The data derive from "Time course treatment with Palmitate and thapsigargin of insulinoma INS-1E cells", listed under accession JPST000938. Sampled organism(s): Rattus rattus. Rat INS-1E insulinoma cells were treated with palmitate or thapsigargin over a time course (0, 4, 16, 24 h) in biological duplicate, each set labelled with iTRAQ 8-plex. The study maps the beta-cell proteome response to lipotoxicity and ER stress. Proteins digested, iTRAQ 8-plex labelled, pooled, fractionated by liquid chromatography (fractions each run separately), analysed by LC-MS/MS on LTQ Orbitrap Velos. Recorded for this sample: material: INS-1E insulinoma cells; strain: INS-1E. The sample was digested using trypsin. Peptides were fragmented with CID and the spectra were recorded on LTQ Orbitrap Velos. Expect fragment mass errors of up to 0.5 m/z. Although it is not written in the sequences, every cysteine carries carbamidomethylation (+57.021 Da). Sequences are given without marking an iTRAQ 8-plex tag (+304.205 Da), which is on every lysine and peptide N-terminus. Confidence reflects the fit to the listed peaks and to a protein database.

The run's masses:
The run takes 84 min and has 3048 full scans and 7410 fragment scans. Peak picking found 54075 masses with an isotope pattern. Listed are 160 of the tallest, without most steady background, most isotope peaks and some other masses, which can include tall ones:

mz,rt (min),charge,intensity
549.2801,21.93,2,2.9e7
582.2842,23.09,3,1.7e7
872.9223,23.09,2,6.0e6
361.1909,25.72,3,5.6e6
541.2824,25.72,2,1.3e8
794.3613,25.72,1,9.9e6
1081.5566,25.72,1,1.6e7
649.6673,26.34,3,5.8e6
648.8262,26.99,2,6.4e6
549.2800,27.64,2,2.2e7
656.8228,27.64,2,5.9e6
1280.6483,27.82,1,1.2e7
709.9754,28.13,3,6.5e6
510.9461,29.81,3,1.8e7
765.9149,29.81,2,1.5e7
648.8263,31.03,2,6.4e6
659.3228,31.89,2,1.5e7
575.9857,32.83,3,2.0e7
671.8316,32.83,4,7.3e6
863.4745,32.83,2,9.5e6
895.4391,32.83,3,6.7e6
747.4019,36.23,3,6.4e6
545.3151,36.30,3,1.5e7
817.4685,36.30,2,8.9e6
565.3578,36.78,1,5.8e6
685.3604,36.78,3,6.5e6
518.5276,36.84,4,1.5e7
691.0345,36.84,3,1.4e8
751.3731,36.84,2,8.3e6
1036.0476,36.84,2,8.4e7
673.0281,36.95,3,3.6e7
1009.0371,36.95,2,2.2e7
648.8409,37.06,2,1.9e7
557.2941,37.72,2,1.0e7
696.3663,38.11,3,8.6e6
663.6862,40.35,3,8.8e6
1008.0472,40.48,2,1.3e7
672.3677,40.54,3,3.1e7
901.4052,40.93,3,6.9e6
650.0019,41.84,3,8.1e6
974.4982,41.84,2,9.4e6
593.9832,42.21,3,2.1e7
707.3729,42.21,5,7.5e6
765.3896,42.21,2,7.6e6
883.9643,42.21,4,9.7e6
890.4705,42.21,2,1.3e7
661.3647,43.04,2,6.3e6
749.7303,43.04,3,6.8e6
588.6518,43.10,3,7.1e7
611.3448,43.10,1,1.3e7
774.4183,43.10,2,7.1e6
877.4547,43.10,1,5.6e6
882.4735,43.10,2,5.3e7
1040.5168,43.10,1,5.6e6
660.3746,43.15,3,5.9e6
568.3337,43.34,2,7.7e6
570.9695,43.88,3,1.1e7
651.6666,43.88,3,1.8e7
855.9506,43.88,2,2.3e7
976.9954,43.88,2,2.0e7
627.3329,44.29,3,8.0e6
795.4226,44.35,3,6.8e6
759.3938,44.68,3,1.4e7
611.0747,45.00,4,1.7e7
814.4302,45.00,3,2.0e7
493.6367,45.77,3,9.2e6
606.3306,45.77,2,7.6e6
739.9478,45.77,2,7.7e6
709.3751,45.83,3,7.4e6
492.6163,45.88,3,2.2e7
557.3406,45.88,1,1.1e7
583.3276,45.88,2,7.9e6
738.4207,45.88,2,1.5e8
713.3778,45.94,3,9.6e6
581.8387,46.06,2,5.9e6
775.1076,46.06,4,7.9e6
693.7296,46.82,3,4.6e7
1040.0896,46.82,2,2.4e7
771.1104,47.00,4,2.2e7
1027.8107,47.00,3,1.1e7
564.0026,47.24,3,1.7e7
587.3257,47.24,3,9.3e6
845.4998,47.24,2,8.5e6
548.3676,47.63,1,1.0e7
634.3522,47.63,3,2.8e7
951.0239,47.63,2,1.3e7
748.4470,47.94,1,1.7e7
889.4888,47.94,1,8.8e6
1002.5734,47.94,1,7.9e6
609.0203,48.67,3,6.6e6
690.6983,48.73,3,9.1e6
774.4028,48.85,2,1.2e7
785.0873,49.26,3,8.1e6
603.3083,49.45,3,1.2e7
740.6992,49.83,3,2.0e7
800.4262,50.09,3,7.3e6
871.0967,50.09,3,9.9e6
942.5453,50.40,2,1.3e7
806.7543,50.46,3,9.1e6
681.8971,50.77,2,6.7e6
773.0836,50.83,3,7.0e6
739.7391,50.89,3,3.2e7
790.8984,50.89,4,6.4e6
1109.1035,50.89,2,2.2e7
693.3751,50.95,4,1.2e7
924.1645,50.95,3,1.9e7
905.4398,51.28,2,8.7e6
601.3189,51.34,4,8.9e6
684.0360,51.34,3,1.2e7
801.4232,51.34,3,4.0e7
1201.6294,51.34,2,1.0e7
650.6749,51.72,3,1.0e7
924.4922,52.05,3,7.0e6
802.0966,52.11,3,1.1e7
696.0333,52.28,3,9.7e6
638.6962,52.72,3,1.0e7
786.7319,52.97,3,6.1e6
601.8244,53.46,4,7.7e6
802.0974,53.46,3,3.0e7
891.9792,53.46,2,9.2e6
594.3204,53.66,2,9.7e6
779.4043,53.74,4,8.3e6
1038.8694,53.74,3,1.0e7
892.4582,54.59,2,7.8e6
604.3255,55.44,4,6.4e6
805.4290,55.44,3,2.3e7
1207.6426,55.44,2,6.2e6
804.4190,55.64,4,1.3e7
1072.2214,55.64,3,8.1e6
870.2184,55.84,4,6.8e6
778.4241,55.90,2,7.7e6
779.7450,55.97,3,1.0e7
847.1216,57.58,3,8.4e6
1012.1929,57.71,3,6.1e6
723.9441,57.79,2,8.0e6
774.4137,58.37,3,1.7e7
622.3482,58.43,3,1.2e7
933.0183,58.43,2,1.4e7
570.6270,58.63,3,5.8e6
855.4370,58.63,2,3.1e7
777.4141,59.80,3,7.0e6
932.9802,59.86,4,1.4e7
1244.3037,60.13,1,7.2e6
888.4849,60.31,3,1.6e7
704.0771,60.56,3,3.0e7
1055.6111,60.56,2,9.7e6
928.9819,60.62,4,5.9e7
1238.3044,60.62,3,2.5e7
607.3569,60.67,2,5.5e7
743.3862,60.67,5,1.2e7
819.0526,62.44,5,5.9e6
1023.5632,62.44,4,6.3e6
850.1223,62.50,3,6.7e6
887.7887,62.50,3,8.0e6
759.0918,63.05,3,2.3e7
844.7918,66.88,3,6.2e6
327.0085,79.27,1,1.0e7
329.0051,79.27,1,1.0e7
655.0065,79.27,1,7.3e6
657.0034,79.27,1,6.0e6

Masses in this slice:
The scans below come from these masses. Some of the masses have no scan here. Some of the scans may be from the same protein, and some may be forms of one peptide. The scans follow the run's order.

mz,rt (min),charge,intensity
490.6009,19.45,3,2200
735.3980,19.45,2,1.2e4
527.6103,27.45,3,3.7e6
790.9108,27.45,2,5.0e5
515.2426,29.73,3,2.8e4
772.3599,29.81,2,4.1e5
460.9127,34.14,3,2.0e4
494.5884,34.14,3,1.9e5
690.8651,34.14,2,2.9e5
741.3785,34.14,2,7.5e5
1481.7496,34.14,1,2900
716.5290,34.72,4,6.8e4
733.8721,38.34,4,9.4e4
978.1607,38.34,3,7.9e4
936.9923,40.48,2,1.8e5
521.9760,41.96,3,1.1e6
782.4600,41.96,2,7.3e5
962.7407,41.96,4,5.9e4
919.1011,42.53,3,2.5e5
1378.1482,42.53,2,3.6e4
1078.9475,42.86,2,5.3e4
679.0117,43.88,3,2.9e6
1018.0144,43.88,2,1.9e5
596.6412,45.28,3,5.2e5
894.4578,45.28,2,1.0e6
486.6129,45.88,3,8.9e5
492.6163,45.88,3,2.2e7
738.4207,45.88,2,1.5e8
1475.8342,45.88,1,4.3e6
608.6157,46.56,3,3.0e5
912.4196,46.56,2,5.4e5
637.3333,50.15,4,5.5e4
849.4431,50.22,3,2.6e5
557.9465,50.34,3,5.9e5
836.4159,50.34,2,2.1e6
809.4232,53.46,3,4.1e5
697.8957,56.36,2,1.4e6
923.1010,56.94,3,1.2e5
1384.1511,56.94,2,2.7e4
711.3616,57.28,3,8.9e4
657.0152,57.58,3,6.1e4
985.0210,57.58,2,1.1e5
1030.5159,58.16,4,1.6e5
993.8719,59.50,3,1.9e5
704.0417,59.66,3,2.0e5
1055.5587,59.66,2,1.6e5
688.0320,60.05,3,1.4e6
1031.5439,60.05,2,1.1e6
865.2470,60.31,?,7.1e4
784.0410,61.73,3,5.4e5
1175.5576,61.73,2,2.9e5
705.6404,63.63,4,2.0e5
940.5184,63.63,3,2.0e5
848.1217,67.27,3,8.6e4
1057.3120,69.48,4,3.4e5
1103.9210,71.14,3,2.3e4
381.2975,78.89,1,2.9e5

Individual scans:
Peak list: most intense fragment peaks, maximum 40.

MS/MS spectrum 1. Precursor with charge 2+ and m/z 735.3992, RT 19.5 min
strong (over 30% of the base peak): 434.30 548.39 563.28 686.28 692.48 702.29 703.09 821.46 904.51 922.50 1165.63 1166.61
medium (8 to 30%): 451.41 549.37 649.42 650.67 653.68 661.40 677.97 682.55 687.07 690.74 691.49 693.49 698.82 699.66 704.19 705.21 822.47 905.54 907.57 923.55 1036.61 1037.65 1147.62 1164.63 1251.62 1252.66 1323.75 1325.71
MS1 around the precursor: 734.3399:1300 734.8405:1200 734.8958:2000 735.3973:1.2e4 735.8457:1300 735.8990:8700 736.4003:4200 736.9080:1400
Candidates:
  EEEETPK, 99%
Ion assignments:
b1	434.30
y1	451.41
y2	548.39
y2+i	549.37
b2	563.28
y3	649.42
b3	692.48
b3+i	693.49
b4	821.46
b4+i	822.47
b5-H2O	904.51
b5-H2O+i	905.54
y5	907.57
b5	922.50
b5+i	923.55
y6	1036.61
y6+i	1037.65

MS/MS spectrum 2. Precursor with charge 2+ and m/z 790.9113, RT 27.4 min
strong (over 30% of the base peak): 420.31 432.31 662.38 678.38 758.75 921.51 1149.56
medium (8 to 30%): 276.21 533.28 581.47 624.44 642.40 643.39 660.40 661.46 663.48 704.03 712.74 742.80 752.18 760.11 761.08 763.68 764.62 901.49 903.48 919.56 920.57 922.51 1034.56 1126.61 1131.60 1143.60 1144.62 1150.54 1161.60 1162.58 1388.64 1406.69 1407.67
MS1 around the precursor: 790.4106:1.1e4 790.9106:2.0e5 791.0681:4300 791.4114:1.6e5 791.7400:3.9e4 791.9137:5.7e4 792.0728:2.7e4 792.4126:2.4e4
Candidates:
  DLEGSDIDTRR, 99%
Ion assignments:
b1	420.31
y3	432.31
b2	533.28
y10^2	581.47
y5-H2O	642.40
y5	660.40
y5+i	661.46
b3	662.38
b3+i	663.48
b10^2	704.03
y8-H2O	901.49
b6-H2O	903.48
y8	919.56
b6	921.51
b6+i	922.51
b7	1034.56
b8-H2O	1131.60
y10-H2O	1143.60
b8	1149.56
b8+i	1150.54
y10	1161.60
y10+i	1162.58
b10-H2O	1388.64
b10	1406.69
b10+i	1407.67

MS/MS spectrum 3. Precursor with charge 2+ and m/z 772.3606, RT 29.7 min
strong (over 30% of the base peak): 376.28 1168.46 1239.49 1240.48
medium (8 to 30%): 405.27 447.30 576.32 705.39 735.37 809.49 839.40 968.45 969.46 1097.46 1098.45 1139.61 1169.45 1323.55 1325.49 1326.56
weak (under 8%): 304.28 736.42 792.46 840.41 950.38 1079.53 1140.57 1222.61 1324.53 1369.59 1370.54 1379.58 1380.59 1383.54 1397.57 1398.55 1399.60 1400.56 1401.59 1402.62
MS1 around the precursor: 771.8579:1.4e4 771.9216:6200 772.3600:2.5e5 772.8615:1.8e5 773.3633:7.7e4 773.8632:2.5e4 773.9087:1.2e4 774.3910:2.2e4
Candidates:
  AAEESW(diox)ETER, 90%
Ion assignments:
y2	304.28
b1	376.28
y3	405.27
b2	447.30
b3	576.32
b4	705.39
y5-NH3	735.37
y5-NH3+i	736.42
b5	792.46
y6	839.40
y6+i	840.41
y7-H2O	950.38
y7	968.45
y7+i	969.46
y8-H2O	1079.53
y8	1097.46
y8+i	1098.45
b7	1139.61
b7+i	1140.57
y9	1168.46
y9+i	1169.45
b8-H2O	1222.61
b9	1369.59
b9+i	1370.54

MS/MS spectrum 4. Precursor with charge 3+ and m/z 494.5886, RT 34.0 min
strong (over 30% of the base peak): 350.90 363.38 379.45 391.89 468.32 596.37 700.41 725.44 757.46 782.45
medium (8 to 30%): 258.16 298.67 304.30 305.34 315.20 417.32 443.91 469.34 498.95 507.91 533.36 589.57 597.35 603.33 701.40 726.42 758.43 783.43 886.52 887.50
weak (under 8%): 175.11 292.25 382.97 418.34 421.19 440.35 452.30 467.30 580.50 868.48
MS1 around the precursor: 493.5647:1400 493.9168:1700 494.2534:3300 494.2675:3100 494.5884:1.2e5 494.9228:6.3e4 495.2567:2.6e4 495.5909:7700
Candidates:
  YQEGPDAIER, 99%
Ion assignments:
y1	175.11
y2	304.30
y6^2	350.90
b3^2	363.38
y7^2	379.45
b4^2	391.89
y3	417.32
y3+i	418.34
y8^2	443.91
b1	468.32
b1+i	469.34
y9-H2O^2	498.95
y9^2	507.91
b7^2	533.36
b2	596.37
b2+i	597.35
y5	603.33
y6	700.41
y6+i	701.40
b3	725.44
b3+i	726.42
y7	757.46
y7+i	758.43
b4	782.45
b4+i	783.43
y8-H2O	868.48
y8	886.52
y8+i	887.50

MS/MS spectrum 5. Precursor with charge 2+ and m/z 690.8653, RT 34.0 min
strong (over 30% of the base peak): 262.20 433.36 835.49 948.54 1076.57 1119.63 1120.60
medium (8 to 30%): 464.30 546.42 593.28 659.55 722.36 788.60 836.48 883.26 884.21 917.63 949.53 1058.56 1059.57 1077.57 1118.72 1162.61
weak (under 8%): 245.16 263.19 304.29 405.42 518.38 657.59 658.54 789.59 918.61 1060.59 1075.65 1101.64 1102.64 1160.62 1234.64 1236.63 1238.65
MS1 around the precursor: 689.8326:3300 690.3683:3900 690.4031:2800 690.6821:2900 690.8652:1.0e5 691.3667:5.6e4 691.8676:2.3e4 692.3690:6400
Candidates:
  QILEESDSR, 99%
Ion assignments:
y2-NH3	245.16
y2	262.20
a1	405.42
b1	433.36
y4	464.30
a2	518.38
b2	546.42
y5	593.28
b3	659.55
y6	722.36
b4	788.60
b4+i	789.59
y7	835.49
y7+i	836.48
b5	917.63
b5+i	918.61
y8	948.54
y8+i	949.53
b7-H2O	1101.64
b7-NH3	1102.64
b7	1119.63
b7+i	1120.60

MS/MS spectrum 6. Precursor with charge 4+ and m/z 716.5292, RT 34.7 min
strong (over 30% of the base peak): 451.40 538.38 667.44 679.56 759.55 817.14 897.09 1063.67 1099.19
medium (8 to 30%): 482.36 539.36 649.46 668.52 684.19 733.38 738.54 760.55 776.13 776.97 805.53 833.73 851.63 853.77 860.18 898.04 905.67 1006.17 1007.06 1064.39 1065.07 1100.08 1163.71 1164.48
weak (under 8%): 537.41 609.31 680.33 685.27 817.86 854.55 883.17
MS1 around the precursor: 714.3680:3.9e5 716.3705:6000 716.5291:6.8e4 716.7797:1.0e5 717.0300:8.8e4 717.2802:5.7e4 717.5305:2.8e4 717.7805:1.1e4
Candidates: unknown

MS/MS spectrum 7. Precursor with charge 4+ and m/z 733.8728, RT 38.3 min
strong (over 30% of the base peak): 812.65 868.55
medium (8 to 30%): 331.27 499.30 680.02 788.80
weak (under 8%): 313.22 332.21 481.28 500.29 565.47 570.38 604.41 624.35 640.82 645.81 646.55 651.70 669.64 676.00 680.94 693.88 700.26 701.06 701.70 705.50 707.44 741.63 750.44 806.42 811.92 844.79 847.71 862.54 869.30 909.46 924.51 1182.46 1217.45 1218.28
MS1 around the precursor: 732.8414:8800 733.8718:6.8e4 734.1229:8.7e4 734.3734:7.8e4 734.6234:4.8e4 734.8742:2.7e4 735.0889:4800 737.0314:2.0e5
Candidates:
  RPAAPSAPDSARPDPGASLEDAPAPAGS, 90%
Ion assignments:
y4-H2O	313.22
y4	331.27
y6	499.30
y6+i	500.29
b14^3	565.47
b21^3	788.80
b14^2	847.71
b24^3	868.55

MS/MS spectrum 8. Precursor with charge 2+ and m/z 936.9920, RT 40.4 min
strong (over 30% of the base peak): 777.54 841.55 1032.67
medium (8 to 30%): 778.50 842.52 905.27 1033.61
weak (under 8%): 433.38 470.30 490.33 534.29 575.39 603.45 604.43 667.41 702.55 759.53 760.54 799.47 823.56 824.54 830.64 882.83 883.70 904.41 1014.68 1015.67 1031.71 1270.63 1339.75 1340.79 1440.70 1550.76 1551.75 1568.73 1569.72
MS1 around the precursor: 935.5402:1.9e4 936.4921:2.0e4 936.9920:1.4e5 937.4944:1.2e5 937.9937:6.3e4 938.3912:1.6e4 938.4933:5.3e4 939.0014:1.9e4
Candidates:
  QGIVQSDPPIPM(ox)DR, 99%
Ion assignments:
b1	433.38
b2	490.33
y4	534.29
b3	603.45
b3+i	604.43
b4	702.55
y7-H2O	823.56
b5	830.64
y7	841.55
y7+i	842.52
b7-H2O	1014.68
b7-NH3	1015.67
b7	1032.67
b7+i	1033.61
b10	1339.75
b10+i	1340.79

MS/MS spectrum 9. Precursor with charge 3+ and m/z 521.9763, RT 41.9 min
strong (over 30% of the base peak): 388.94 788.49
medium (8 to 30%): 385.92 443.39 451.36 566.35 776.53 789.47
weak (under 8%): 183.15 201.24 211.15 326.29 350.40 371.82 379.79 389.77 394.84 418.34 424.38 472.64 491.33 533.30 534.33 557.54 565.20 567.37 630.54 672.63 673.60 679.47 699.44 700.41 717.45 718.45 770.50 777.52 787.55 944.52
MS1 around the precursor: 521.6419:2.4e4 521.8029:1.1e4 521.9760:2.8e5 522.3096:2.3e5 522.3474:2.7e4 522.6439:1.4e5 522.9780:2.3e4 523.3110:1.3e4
Candidates:
  IDPSAPLDK, 99%
Ion assignments:
b5-H2O^2	385.92
y4^2	388.94
b1	418.34
y5^2	424.38
b6^2	443.39
y1	451.36
b2	533.30
b2+i	534.33
y2	566.35
y2+i	567.37
b3	630.54
y3	679.47
b4-H2O	699.44
b4-H2O+i	700.41
b4	717.45
b4+i	718.45
y4	776.53
y4+i	777.52
b5	788.49
b5+i	789.47

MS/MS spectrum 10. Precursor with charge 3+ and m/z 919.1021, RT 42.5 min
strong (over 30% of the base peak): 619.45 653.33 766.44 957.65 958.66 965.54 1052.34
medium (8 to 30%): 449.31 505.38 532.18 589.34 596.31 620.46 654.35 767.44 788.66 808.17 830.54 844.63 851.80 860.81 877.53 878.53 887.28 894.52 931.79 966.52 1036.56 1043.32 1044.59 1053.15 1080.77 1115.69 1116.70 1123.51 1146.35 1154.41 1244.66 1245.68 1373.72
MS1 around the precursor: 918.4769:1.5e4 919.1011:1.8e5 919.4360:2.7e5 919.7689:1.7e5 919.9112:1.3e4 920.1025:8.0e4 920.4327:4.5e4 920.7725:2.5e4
Candidates:
  SLNPQISAEEDSGSAAQLGM(ox)CNR, 99%
Ion assignments:
y3	449.31
b2	505.38
y4	596.31
b3	619.45
b3+i	620.46
y5	653.33
y5+i	654.35
y6	766.44
y6+i	767.44
b12^2	788.66
b13-H2O^2	808.17
b5	844.63
b14^2	860.81
y7-NH3	877.53
y7-NH3+i	878.53
y7	894.52
b16^2	931.79
b6	957.65
b6+i	958.66
y8	965.54
y8+i	966.52
y9	1036.56
b18-H2O^2	1043.32
b7	1044.59
b18^2	1052.34
b19^2	1080.77
b8	1115.69
b8+i	1116.70
y10	1123.51
b20^2	1154.41
b9	1244.66
b9+i	1245.68
b10	1373.72

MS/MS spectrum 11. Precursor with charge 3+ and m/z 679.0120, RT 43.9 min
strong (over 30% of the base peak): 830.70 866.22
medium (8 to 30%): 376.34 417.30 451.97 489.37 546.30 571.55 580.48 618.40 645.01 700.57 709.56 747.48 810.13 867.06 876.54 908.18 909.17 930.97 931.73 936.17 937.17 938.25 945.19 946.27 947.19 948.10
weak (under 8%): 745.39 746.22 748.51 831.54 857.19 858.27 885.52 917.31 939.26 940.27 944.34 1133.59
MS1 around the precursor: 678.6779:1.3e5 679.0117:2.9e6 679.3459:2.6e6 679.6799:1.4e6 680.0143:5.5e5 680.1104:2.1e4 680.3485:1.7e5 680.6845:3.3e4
Candidates:
  ALEEEQEAREELER, 99%
Ion assignments:
b1	376.34
y3	417.30
y7^2	451.97
b2	489.37
y4	546.30
y9-H2O^2	571.55
y9^2	580.48
b3	618.40
y10^2	645.01
y11-H2O^2	700.57
y11^2	709.56
b10^2	745.39
b4	747.48
b4+i	748.51
b11^2	810.13
y13^2	830.70
b12^2	866.22
b5	876.54
y7-NH3	885.52
b13^2	930.97
b7	1133.59

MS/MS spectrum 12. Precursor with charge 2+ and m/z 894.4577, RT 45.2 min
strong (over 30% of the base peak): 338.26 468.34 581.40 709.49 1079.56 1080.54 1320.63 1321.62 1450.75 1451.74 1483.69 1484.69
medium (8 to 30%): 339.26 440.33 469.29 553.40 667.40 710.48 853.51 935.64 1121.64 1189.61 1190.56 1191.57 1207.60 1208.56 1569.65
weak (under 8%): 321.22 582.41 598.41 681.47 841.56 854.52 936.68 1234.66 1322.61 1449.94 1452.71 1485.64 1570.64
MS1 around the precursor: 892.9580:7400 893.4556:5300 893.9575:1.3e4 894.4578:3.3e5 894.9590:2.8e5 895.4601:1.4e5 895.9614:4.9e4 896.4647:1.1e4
Candidates:
  YIQPEGEITDYR, 99%
Ion assignments:
y2-NH3	321.22
y2	338.26
a1	440.33
b1	468.34
b1+i	469.29
a2	553.40
b2	581.40
b2+i	582.41
y5	667.40
a3	681.47
b3	709.49
b3+i	710.48
y7	853.51
y7+i	854.52
b5	935.64
b5+i	936.68
y9	1079.56
y9+i	1080.54
b7	1121.64
y10-H2O	1189.61
y10-NH3	1190.56
y10-NH3+i	1191.57
y10	1207.60
y10+i	1208.56
b8	1234.66
y11	1320.63
y11+i	1321.62
b10	1450.75
b10+i	1451.74

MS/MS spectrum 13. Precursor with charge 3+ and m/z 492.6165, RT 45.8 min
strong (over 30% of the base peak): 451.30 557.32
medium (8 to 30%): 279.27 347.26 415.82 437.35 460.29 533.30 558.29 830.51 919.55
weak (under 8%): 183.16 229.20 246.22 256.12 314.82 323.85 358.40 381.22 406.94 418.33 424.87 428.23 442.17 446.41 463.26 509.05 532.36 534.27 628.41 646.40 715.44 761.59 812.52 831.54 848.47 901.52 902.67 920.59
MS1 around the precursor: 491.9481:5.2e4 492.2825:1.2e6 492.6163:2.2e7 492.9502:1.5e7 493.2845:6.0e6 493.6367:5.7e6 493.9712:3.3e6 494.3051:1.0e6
Candidates:
  LDIDSAPITAR, 99%
Ion assignments:
y2	246.22
y5^2	279.27
y3	347.26
b4^2	381.22
y8-H2O^2	406.94
y8^2 or b5-H2O^2	415.82
b1	418.33
b5^2	424.87
b6-H2O^2	451.30
y4	460.29
b2	533.30
b2+i	534.27
y5	557.32
y5+i	558.29
b3	646.40
y7	715.44
b4	761.59
y8-H2O	812.52
y8 or b5-H2O	830.51
b5	848.47
b6-H2O	901.52
b6-H2O+i	902.67
b6	919.55
b6+i	920.59

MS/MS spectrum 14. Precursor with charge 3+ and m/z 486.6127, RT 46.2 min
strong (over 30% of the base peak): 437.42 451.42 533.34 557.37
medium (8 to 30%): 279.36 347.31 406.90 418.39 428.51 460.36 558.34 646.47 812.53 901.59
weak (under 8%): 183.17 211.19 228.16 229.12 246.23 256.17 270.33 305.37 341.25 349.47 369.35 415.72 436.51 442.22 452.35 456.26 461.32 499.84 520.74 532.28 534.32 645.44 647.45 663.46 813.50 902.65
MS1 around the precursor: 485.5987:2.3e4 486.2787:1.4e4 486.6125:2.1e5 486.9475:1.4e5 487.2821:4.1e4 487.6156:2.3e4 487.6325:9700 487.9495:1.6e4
Against scan 13, the neutral mass is about 18.01 Da lighter. Shared peaks include scan 13's b1, b2, b3, y2, y3, y4, y5 and y5^2. Moved by the same mass, divided by the ion's charge: that scan's b5^2 to 415.72, b6 to 901.59.
Candidates:
  LDIDS(-h2o)APITAR, 55%
  LDID(-h2o)SAPITAR, 30%
These differ only in where the modification sits.
Ion assignments for the first candidate:
y2-H2O	228.16
y2	246.23
y5^2	279.36
y3	347.31
y7^2	349.47
y8^2 or b5-H2O^2	406.90
b5^2	415.72
b1	418.39
b6^2	451.42
y4	460.36
y4+i	461.32
b7^2	499.84
y10^2	520.74
b2	533.34
b2+i	534.32
y5	557.37
y5+i	558.34
b3	646.47
b3+i	647.45
y8	812.53
y8+i	813.50
b6	901.59
b6+i	902.65

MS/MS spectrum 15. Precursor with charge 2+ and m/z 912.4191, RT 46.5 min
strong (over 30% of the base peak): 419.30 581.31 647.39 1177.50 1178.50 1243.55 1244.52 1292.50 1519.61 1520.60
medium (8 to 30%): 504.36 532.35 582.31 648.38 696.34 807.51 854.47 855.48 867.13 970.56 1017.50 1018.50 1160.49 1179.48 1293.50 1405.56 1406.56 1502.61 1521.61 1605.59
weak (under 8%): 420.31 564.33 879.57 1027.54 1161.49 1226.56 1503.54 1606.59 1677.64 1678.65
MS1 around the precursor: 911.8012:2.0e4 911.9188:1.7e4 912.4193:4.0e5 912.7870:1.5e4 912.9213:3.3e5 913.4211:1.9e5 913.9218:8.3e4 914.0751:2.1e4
Candidates:
  NIDCYGTDFCVR, 99%
Ion assignments:
b1	419.30
b1+i	420.31
a2	504.36
b2	532.35
y4-NH3	564.33
y4	581.31
y4+i	582.31
b3	647.39
b3+i	648.38
y5	696.34
b4	807.51
y7	854.47
y7+i	855.48
b5	970.56
y8	1017.50
y8+i	1018.50
b6	1027.54
y9-NH3	1160.49
y9-NH3+i	1161.49
y9	1177.50
y9+i	1178.50
b8-NH3	1226.56
b8	1243.55
b8+i	1244.52
y10	1292.50
y10+i	1293.50
y11	1405.56
y11+i	1406.56

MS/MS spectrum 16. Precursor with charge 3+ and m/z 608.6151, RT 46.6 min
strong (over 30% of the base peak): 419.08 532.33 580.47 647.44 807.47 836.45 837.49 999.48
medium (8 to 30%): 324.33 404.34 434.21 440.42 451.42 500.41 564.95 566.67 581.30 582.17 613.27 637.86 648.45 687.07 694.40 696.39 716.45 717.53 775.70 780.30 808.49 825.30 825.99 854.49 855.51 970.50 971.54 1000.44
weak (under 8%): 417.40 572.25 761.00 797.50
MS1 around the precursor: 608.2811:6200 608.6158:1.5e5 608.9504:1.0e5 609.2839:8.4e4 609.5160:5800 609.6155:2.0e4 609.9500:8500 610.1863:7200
The same neutral mass as scan 15, at another charge and at about the same time. Shared peaks include scan 15's b2, b3, b4, b5, y4, y5 and y7.
Candidates:
  NIDCYGTDFCVR, 99%
Ion assignments:
b4^2	404.34
y3	434.21
y8-H2O^2	500.41
b2	532.33
b7^2	564.95
y9-H2O^2	580.47
y4	581.30
y4+i	582.17
b8-H2O^2	613.27
y10-H2O^2	637.86
b3	647.44
b3+i	648.45
b9-H2O^2	687.07
y11-H2O^2	694.40
y5	696.39
y6	797.50
b4	807.47
b4+i	808.49
b11^2	825.30
y7	854.49
y7+i	855.51
b5	970.50
b5+i	971.54

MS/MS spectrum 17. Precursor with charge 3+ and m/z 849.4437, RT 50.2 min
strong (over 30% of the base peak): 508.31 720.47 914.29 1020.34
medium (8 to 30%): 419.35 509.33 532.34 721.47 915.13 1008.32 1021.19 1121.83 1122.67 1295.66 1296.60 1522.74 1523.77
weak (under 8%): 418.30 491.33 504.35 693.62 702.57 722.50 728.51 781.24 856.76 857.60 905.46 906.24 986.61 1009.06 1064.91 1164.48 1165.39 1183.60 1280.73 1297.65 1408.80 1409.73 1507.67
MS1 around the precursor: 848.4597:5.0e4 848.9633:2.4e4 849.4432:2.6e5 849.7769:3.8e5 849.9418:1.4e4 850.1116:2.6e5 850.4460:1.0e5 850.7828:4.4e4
Candidates:
  NLPVEEAGRLAQEDPDYGLR, 90%
Ion assignments:
y7^2	418.30
b1	419.35
y4-NH3	491.33
a2	504.35
y4	508.31
y4+i	509.33
b2	532.34
y6-H2O	702.57
y6	720.47
y6+i	721.47
b4	728.51
y14^2	781.24
b13^2	856.76
b5	857.60
b14^2	914.29
b6	986.61
y18^2	1008.32
b16^2	1020.34
y19^2	1064.91
b18-NH3^2	1121.83

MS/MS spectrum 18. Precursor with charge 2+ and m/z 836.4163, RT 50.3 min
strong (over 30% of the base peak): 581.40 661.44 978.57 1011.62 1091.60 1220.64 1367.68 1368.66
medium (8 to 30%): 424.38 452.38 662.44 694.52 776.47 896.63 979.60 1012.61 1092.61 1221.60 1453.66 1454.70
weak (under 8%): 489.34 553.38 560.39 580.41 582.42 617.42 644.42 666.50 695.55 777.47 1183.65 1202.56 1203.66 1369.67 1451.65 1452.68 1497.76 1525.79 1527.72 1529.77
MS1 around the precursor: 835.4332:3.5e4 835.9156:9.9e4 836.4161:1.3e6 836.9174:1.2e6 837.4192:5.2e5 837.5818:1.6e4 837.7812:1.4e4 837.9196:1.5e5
Candidates:
  FEIW(ox)DTAGQER, 90%
Ion assignments:
a1	424.38
b1	452.38
y4	489.34
a2	553.38
y5	560.39
b2	581.40
b2+i	582.42
y6-NH3	644.42
y6	661.44
y6+i	662.44
a3	666.50
b3	694.52
b3+i	695.55
y7	776.47
y7+i	777.47
b4	896.63
y8	978.57
y8+i	979.60
b5	1011.62
b5+i	1012.61
y9	1091.60
y9+i	1092.61
b7	1183.65
y10-H2O	1202.56
y10	1220.64
y10+i	1221.60
b10	1497.76

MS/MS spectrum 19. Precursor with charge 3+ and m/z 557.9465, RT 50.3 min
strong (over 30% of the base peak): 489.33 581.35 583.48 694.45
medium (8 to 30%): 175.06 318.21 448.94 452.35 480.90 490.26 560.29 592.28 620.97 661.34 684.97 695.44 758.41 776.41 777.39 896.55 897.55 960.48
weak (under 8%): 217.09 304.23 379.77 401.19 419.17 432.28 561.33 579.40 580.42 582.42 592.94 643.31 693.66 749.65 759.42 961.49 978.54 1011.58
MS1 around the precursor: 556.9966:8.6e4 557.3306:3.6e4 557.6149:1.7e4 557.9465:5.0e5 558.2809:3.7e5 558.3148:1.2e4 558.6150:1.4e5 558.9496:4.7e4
Same neutral mass as scan 18, in a different charge state and at about the same time. Shared peaks include that scan's b3, b4, b5, y4, y5, y6, y7 and y8.
Candidates:
  FEIW(ox)DTAGQER, 90%
Ion assignments:
y1	175.06
y2	304.23
y7-H2O^2	379.77
y3	432.28
b4^2	448.94
b1	452.35
y8-H2O^2	480.90
y4	489.33
y4+i	490.26
y5	560.29
y5+i	561.33
b2	581.35
b2+i	582.42
b7-H2O^2	583.48
b7^2	592.28
b8^2	620.97
y6-H2O	643.31
y6	661.34
b9^2	684.97
b3	694.45
b3+i	695.44
b10^2	749.65
y7-H2O	758.41
y7	776.41
y7+i	777.39
b4	896.55
b4+i	897.55
y8-H2O	960.48
y8	978.54
b5	1011.58

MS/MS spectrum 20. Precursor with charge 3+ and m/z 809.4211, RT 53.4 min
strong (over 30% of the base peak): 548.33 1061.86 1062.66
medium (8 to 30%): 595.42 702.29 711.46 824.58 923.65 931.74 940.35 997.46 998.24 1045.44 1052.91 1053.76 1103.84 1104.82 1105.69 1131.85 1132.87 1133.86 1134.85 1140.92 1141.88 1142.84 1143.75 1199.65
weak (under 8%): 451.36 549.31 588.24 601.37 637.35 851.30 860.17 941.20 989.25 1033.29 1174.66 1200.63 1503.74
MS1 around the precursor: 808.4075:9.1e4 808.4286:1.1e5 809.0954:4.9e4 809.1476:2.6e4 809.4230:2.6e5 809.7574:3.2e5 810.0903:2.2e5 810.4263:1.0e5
Candidates:
  GADYLVTEVENGGSLGSK with a sodium ion in place of a proton (+21.982 Da) (unlocalised), 90%
Ion assignments:
y1	451.36
b3	548.33
b3+i	549.31
y9^2	588.24
y3	595.42
y10^2	637.35
y11^2 or b10^2	702.29
b4	711.46
b5	824.58
b14^2	860.17
b6	923.65
y15^2	940.35
y16^2	997.46
y17^2	1033.29
y9	1174.66
y12	1503.74

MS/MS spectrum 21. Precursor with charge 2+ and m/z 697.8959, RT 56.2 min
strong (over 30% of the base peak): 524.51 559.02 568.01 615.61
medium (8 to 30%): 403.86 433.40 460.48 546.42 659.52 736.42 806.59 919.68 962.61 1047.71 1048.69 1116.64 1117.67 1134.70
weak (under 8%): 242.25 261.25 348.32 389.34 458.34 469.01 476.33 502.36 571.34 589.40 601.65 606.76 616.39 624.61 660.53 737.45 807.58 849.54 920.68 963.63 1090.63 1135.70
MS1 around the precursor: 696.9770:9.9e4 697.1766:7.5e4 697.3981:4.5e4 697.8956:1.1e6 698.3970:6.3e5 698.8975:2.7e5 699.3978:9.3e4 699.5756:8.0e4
Candidates:
  QLLM(ox)LQSLE, 99%
Ion assignments:
y2	261.25
y3	348.32
b1	433.40
y4-H2O	458.34
y4	476.33
b2	546.42
y5-H2O	571.34
y5	589.40
b3	659.52
b3+i	660.53
y6	736.42
y6+i	737.45
b4	806.59
b4+i	807.58
y7	849.54
b5	919.68
b5+i	920.68
y8	962.61
y8+i	963.63
b6	1047.71
b6+i	1048.69
b7-H2O	1116.64
b7	1134.70
b7+i	1135.70

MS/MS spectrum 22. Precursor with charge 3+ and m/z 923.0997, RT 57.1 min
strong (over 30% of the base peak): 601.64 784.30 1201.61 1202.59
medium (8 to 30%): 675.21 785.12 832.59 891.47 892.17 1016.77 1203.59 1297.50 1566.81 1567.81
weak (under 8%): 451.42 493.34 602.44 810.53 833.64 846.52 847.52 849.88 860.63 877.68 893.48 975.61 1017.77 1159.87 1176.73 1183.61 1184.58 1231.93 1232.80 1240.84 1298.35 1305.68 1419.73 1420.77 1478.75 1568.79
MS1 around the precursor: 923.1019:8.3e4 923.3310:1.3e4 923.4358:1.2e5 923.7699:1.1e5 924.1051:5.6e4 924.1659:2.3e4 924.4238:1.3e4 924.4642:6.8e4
Candidates:
  STPIEALCENFPEEM(ox)M(ox)TYLR, 99%
Ion assignments:
y3	451.42
b2	493.34
y9^2	601.64
y10^2	675.21
b11^2	784.30
b5	832.59
b5+i	833.64
y6	846.52
y7	975.61
b7	1016.77
b7+i	1017.77
b8	1176.73
y9-H2O	1183.61
y9-NH3	1184.58
y9	1201.61
y9+i	1202.59
b18^2	1240.84
b19^2	1297.50
b9	1305.68
b10	1419.73
b11	1566.81
b11+i	1567.81

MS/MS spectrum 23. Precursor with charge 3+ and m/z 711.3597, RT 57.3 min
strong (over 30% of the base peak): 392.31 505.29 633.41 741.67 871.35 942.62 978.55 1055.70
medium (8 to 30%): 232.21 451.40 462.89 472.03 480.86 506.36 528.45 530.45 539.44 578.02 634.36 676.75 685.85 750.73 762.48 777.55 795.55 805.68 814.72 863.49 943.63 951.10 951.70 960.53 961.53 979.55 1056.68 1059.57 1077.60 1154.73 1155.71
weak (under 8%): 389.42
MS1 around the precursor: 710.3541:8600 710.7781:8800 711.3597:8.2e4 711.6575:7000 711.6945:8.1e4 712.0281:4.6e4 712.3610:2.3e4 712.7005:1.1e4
Candidates:
  LMETYIVDTEQICGR, 55%
  LM(ox)ETFIVDTEQICGR, 30%
The fragments do not clearly separate these candidates.
Ion assignments for the first candidate:
y2	232.21
y3	392.31
b5^2	472.03
y8-H2O^2	480.86
y4	505.29
y4+i	506.36
b6^2	528.45
y9-H2O^2	530.45
y9^2	539.44
b7^2	578.02
y5	633.41
y5+i	634.36
b9^2	685.85
b10-H2O^2	741.67
b10^2	750.73
y6	762.48
b11-H2O^2	805.68
b11^2	814.72
y7	863.49
b12^2	871.35
b5	942.62
b5+i	943.63
b13^2	951.10
y8-H2O	960.53
y8-H2O+i	961.53
y8	978.55
b6	1055.70
b6+i	1056.68
y9-H2O	1059.57
y9	1077.60
b7	1154.73
b7+i	1155.71

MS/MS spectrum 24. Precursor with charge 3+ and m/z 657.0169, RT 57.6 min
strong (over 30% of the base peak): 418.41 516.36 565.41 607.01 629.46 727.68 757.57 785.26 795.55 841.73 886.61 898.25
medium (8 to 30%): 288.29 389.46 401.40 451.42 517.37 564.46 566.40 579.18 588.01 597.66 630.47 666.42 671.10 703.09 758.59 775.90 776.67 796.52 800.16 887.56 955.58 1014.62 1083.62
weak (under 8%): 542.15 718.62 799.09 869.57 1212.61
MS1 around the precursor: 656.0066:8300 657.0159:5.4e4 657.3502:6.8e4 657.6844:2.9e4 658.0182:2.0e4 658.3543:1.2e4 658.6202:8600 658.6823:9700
Candidates:
  LFTECQEQLDILR, 99%
Ion assignments:
y2	288.29
y3	401.40
b1	418.41
y4	516.36
y4+i	517.37
b6^2	542.15
b2	565.41
b2+i	566.40
y9^2	588.01
b7^2	607.01
y5	629.46
y5+i	630.47
b3	666.42
b8^2	671.10
y11^2	703.09
b9-H2O^2	718.62
b9^2	727.68
y6	757.57
y6+i	758.59
y12^2	776.67
b10^2	785.26
b4	795.55
b4+i	796.52
b11^2	841.73
y7-NH3	869.57
y7	886.61
y7+i	887.56
b12^2	898.25
b5	955.58
y8	1014.62
b6	1083.62
b7	1212.61

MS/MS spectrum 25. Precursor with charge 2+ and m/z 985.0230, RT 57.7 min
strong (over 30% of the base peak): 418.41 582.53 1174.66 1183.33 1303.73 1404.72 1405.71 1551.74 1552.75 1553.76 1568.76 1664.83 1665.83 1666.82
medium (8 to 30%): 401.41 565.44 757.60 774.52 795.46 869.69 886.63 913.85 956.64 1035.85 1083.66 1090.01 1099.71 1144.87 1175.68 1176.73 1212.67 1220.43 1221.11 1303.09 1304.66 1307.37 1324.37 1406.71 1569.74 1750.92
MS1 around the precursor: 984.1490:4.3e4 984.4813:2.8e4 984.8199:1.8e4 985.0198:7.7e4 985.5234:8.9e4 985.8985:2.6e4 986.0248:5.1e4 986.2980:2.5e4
The same neutral mass as scan 24, at another charge and at about the same time. Recurring here: that scan's b1, b2, b4, b6, b7, y3, y6 and y7.
Candidates:
  LFTECQEQLDILR, 99%
Ion assignments:
y3	401.41
b1	418.41
b2	565.44
y6	757.60
b4	795.46
y7	886.63
b6	1083.66
y9	1174.66
y9+i	1175.68
b7	1212.67
y10	1303.73
y10+i	1304.66
y11	1404.72
y11+i	1405.71
y12	1551.74
y12+i	1552.75
b10	1568.76
b10+i	1569.74

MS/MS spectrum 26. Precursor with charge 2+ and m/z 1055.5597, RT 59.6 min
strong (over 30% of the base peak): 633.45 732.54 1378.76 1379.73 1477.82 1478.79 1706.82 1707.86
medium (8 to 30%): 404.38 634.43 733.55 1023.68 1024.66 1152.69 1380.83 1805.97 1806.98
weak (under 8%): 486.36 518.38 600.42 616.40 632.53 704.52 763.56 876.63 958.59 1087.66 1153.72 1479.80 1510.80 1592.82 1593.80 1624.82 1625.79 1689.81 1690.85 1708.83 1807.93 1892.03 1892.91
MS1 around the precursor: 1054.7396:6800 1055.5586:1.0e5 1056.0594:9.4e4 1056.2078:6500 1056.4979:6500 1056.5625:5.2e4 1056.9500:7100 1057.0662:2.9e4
Candidates:
  VNDVPEEFLYNPLTR, 99%
Ion assignments:
b1	404.38
y4	486.36
b2	518.38
y5	600.42
b3-NH3	616.40
y10-H2O^2	632.53
b3	633.45
b3+i	634.43
a4	704.52
b4	732.54
b4+i	733.55
y6	763.56
y7	876.63
b6	958.59
y8	1023.68
y8+i	1024.66
b7	1087.66
y9	1152.69
y9+i	1153.72
y11	1378.76
y11+i	1379.73
y12	1477.82
y12+i	1478.79
b10	1510.80
y13	1592.82
y13+i	1593.80
b11	1624.82
b11+i	1625.79
y14-NH3	1689.81
y14-NH3+i	1690.85
y14	1706.82
y14+i	1707.86

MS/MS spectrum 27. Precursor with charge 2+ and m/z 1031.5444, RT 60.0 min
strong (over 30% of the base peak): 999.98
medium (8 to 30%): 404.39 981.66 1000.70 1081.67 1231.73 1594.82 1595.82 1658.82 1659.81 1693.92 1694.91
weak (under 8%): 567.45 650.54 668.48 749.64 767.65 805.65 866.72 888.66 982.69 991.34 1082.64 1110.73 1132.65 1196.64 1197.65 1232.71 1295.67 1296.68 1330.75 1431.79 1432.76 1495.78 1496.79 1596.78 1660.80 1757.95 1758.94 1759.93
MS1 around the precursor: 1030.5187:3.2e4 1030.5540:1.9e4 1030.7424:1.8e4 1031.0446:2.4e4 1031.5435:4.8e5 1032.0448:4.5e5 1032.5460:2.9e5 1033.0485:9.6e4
Candidates:
  VYTVVDEM(ox)FLAGEIR, 99%
Ion assignments:
b1	404.39
b2	567.45
b3-H2O	650.54
b3	668.48
b4-H2O	749.64
b4	767.65
y7	805.65
b5	866.72
b6	981.66
b6+i	982.69
y9	1081.67
y9+i	1082.64
b7	1110.73
y10	1196.64
y10+i	1197.65
y11	1295.67
y11+i	1296.68
y13	1495.78
y13+i	1496.79
y14	1658.82
y14+i	1659.81
b13-NH3	1757.95
b13-NH3+i	1758.94

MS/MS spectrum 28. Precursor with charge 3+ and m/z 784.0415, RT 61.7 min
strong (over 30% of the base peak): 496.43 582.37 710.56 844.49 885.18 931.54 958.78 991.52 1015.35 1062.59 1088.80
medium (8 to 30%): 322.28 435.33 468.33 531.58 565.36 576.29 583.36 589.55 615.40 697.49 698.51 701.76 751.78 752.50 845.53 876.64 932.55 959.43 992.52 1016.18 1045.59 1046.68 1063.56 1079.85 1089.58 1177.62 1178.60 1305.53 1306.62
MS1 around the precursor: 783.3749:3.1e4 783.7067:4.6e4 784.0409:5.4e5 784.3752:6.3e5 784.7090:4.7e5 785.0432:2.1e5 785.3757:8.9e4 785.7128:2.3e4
Candidates:
  YM(ox)TQFADQNFSDFLFR, 99%
Ion assignments:
y2	322.28
y3	435.33
b1	468.33
b5^2	496.43
y4-NH3	565.36
y4	582.37
y4+i	583.36
b7^2	589.55
b2	615.40
y5	697.49
y5+i	698.51
b9^2	710.56
b4	844.49
b4+i	845.53
b12^2	885.18
y7	931.54
y7+i	932.55
b13^2	958.78
b5	991.52
b5+i	992.52
b14^2	1015.35
y8	1045.59
y8+i	1046.68
b6	1062.59
b6+i	1063.56
b15-H2O^2	1079.85
b15^2	1088.80
b7	1177.62
b7+i	1178.60
b8	1305.53
b8+i	1306.62

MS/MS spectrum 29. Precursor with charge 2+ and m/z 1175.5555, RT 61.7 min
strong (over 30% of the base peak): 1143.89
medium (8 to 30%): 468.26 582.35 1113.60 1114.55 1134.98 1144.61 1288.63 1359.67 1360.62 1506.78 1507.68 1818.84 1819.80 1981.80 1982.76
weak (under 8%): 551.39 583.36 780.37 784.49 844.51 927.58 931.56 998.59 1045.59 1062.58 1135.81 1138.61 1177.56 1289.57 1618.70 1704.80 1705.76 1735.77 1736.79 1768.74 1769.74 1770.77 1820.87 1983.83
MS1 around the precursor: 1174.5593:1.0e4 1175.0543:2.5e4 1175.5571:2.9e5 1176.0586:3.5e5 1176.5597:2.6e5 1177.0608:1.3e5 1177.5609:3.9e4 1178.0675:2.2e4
Same neutral mass as scan 28, in a different charge state and at about the same time. The peaks in common include scan 28's b1, b4, b6, b7, y4 and y7.
Candidates:
  YM(ox)TQFADQNFSDFLFR, 99%
Ion assignments:
b1	468.26
y4	582.35
y4+i	583.36
y6	784.49
b4	844.51
y7	931.56
b6	1062.58
b7	1177.56
y10	1288.63
y10+i	1289.57
y11	1359.67
y11+i	1360.62
y12	1506.78
y12+i	1507.68
y14	1735.77
b12	1768.74
b12+i	1769.74

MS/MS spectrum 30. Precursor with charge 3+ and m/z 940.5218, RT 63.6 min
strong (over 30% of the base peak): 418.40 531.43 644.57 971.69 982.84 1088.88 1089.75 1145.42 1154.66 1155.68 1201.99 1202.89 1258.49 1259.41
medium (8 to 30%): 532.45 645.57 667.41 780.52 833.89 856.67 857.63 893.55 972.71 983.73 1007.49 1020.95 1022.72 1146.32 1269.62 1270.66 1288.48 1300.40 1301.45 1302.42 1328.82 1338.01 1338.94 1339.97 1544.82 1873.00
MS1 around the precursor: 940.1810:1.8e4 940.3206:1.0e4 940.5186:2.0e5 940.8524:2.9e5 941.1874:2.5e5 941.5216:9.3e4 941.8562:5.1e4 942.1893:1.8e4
Candidates:
  LLLPDDFKDFNLLYEEAR, 99%
Ion assignments:
b1	418.40
b2	531.43
b2+i	532.45
b3	644.57
b3+i	645.57
y5	667.41
y6	780.52
b9^2	833.89
b5	856.67
b5+i	857.63
y7	893.55
b6	971.69
b6+i	972.71
y13^2	982.84
y8	1007.49
b12^2	1020.95
y15^2	1088.88
y16^2	1145.42
y9	1154.66
y9+i	1155.68
y17^2	1201.99
y10	1269.62
y10+i	1270.66

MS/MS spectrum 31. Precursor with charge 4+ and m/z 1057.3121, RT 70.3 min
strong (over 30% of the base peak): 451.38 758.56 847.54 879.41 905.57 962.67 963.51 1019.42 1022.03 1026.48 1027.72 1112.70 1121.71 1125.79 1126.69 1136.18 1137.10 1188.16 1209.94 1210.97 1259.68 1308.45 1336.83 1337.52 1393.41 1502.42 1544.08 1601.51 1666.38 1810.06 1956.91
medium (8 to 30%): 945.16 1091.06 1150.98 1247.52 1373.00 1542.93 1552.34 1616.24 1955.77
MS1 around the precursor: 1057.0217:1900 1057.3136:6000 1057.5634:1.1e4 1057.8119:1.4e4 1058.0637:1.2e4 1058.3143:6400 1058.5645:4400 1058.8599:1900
Candidates:
  AAESLADPTEYENLFPGLKEAFVVEEW(diox)VK, 40%
Ion assignments:
y1	451.38
b6	847.54
b7	962.67
y5	1026.48
y6	1125.79
y6+i	1126.69
y14^2	1136.18
y24^3	1150.98
y15^2	1209.94
b15	1955.77
b15+i	1956.91

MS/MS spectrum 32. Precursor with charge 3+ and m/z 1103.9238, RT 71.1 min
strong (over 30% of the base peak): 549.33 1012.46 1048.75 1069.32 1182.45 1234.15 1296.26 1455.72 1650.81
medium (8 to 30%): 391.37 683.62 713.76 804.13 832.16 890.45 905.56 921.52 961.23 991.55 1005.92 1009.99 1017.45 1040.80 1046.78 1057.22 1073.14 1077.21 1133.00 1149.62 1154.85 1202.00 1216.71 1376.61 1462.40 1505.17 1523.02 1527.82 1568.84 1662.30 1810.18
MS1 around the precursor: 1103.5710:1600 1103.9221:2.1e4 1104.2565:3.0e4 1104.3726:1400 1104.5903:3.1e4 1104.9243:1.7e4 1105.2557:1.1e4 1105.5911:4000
Candidates: unknown

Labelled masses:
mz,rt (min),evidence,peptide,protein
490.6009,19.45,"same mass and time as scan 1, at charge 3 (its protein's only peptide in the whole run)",EEEETPK,Cpsf1 (rests on one peptide)
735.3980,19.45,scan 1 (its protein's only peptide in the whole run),EEEETPK,Cpsf1 (rests on one peptide)
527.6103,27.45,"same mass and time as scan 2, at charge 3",DLEGSDIDTRR,Cse1l
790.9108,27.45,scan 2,DLEGSDIDTRR,Cse1l
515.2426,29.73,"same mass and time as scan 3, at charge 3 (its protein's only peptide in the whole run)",AAEESW(diox)ETER,Mki67 (rests on one peptide)
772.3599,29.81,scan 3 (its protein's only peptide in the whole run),AAEESW(diox)ETER,Mki67 (rests on one peptide)
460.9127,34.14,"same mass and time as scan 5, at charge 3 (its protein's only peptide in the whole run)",QILEESDSR,Slc30a5 (rests on one peptide)
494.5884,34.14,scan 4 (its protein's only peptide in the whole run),YQEGPDAIER,Gpsm1 (rests on one peptide)
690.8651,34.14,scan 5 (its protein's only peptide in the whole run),QILEESDSR,Slc30a5 (rests on one peptide)
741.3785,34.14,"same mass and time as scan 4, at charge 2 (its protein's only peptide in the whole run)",YQEGPDAIER,Gpsm1 (rests on one peptide)
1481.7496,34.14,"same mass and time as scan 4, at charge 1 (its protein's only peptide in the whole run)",YQEGPDAIER,Gpsm1 (rests on one peptide)
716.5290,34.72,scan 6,not assigned,-
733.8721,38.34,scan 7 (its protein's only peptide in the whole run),RPAAPSAPDSARPDPGASLEDAPAPAGS,Tmem259 (rests on one peptide)
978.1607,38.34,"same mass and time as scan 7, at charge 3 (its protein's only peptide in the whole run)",RPAAPSAPDSARPDPGASLEDAPAPAGS,Tmem259 (rests on one peptide)
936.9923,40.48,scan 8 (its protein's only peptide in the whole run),QGIVQSDPPIPM(ox)DR,Gga3 (rests on one peptide)
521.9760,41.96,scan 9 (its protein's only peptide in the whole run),IDPSAPLDK,Adh5 (rests on one peptide)
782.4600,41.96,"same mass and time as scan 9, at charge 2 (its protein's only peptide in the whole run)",IDPSAPLDK,Adh5 (rests on one peptide)
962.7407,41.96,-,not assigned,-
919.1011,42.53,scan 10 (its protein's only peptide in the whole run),SLNPQISAEEDSGSAAQLGM(ox)CNR,Htt (rests on one peptide)
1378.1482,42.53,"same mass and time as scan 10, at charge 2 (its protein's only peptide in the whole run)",SLNPQISAEEDSGSAAQLGM(ox)CNR,Htt (rests on one peptide)
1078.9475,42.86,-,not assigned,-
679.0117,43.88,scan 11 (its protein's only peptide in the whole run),ALEEEQEAREELER,Myh14 (rests on one peptide)
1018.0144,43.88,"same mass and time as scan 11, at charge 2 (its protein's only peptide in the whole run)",ALEEEQEAREELER,Myh14 (rests on one peptide)
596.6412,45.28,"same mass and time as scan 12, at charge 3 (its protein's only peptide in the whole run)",YIQPEGEITDYR,Isg20 (rests on one peptide)
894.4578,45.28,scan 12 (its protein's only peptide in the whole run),YIQPEGEITDYR,Isg20 (rests on one peptide)
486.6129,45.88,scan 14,LDIDS(-h2o)APITAR (site uncertain),Pkm
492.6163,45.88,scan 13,LDIDSAPITAR,Pkm
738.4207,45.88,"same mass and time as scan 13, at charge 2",LDIDSAPITAR,Pkm
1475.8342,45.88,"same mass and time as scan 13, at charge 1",LDIDSAPITAR,Pkm
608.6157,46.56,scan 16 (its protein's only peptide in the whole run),NIDCYGTDFCVR,Mboat7 (rests on one peptide)
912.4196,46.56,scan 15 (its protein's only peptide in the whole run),NIDCYGTDFCVR,Mboat7 (rests on one peptide)
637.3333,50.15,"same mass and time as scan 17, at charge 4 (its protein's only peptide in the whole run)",NLPVEEAGRLAQEDPDYGLR,Cat (rests on one peptide)
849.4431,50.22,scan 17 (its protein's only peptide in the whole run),NLPVEEAGRLAQEDPDYGLR,Cat (rests on one peptide)
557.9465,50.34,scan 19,FEIW(ox)DTAGQER,Rab5c
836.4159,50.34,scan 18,FEIW(ox)DTAGQER,Rab5c
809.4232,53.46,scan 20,"GADYLVTEVENGGSLGSK and a sodium ion in place of a proton (+21.982 Da), position not fixed by the fragments",Pkm
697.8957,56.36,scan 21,QLLM(ox)LQSLE,Ap2s1
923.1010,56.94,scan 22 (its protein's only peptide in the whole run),STPIEALCENFPEEM(ox)M(ox)TYLR,Csnk1g1 (rests on one peptide)
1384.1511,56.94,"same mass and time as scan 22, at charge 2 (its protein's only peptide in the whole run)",STPIEALCENFPEEM(ox)M(ox)TYLR,Csnk1g1 (rests on one peptide)
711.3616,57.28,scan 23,LMETYIVDTEQICGR (uncertain),-
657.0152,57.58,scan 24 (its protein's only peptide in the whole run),LFTECQEQLDILR,Hira (rests on one peptide)
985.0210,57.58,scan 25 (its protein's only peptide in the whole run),LFTECQEQLDILR,Hira (rests on one peptide)
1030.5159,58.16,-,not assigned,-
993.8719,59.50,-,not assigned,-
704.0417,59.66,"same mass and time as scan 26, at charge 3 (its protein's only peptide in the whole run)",VNDVPEEFLYNPLTR,Sec24b (rests on one peptide)
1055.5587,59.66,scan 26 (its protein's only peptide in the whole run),VNDVPEEFLYNPLTR,Sec24b (rests on one peptide)
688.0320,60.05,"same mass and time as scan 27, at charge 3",VYTVVDEM(ox)FLAGEIR,Ap2s1
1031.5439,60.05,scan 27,VYTVVDEM(ox)FLAGEIR,Ap2s1
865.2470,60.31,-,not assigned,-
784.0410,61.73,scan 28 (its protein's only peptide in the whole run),YM(ox)TQFADQNFSDFLFR,Nup133 (rests on one peptide)
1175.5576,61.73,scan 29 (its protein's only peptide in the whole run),YM(ox)TQFADQNFSDFLFR,Nup133 (rests on one peptide)
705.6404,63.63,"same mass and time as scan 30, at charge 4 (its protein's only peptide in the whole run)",LLLPDDFKDFNLLYEEAR,Kctd15 (rests on one peptide)
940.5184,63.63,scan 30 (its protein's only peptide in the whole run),LLLPDDFKDFNLLYEEAR,Kctd15 (rests on one peptide)
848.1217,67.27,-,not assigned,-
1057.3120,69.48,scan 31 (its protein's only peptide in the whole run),AAESLADPTEYENLFPGLKEAFVVEEW(diox)VK (only a guess),"Copb2, if the peptide is right (rests on one peptide)"
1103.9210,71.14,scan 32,not assigned,-
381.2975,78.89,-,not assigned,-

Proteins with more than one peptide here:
- Scans 13, 14 and 20: 2 peptides of Pyruvate kinase PKM (Pkm, P11980, Rattus norvegicus). These scans cover residues 33-43 and 189-206 of its 531 residues.
- Scans 21 and 27: 2 peptides of AP-2 complex subunit sigma (Ap2s1, P62744, Rattus norvegicus). These scans cover residues 110-124 and 134-142 of its 142 residues.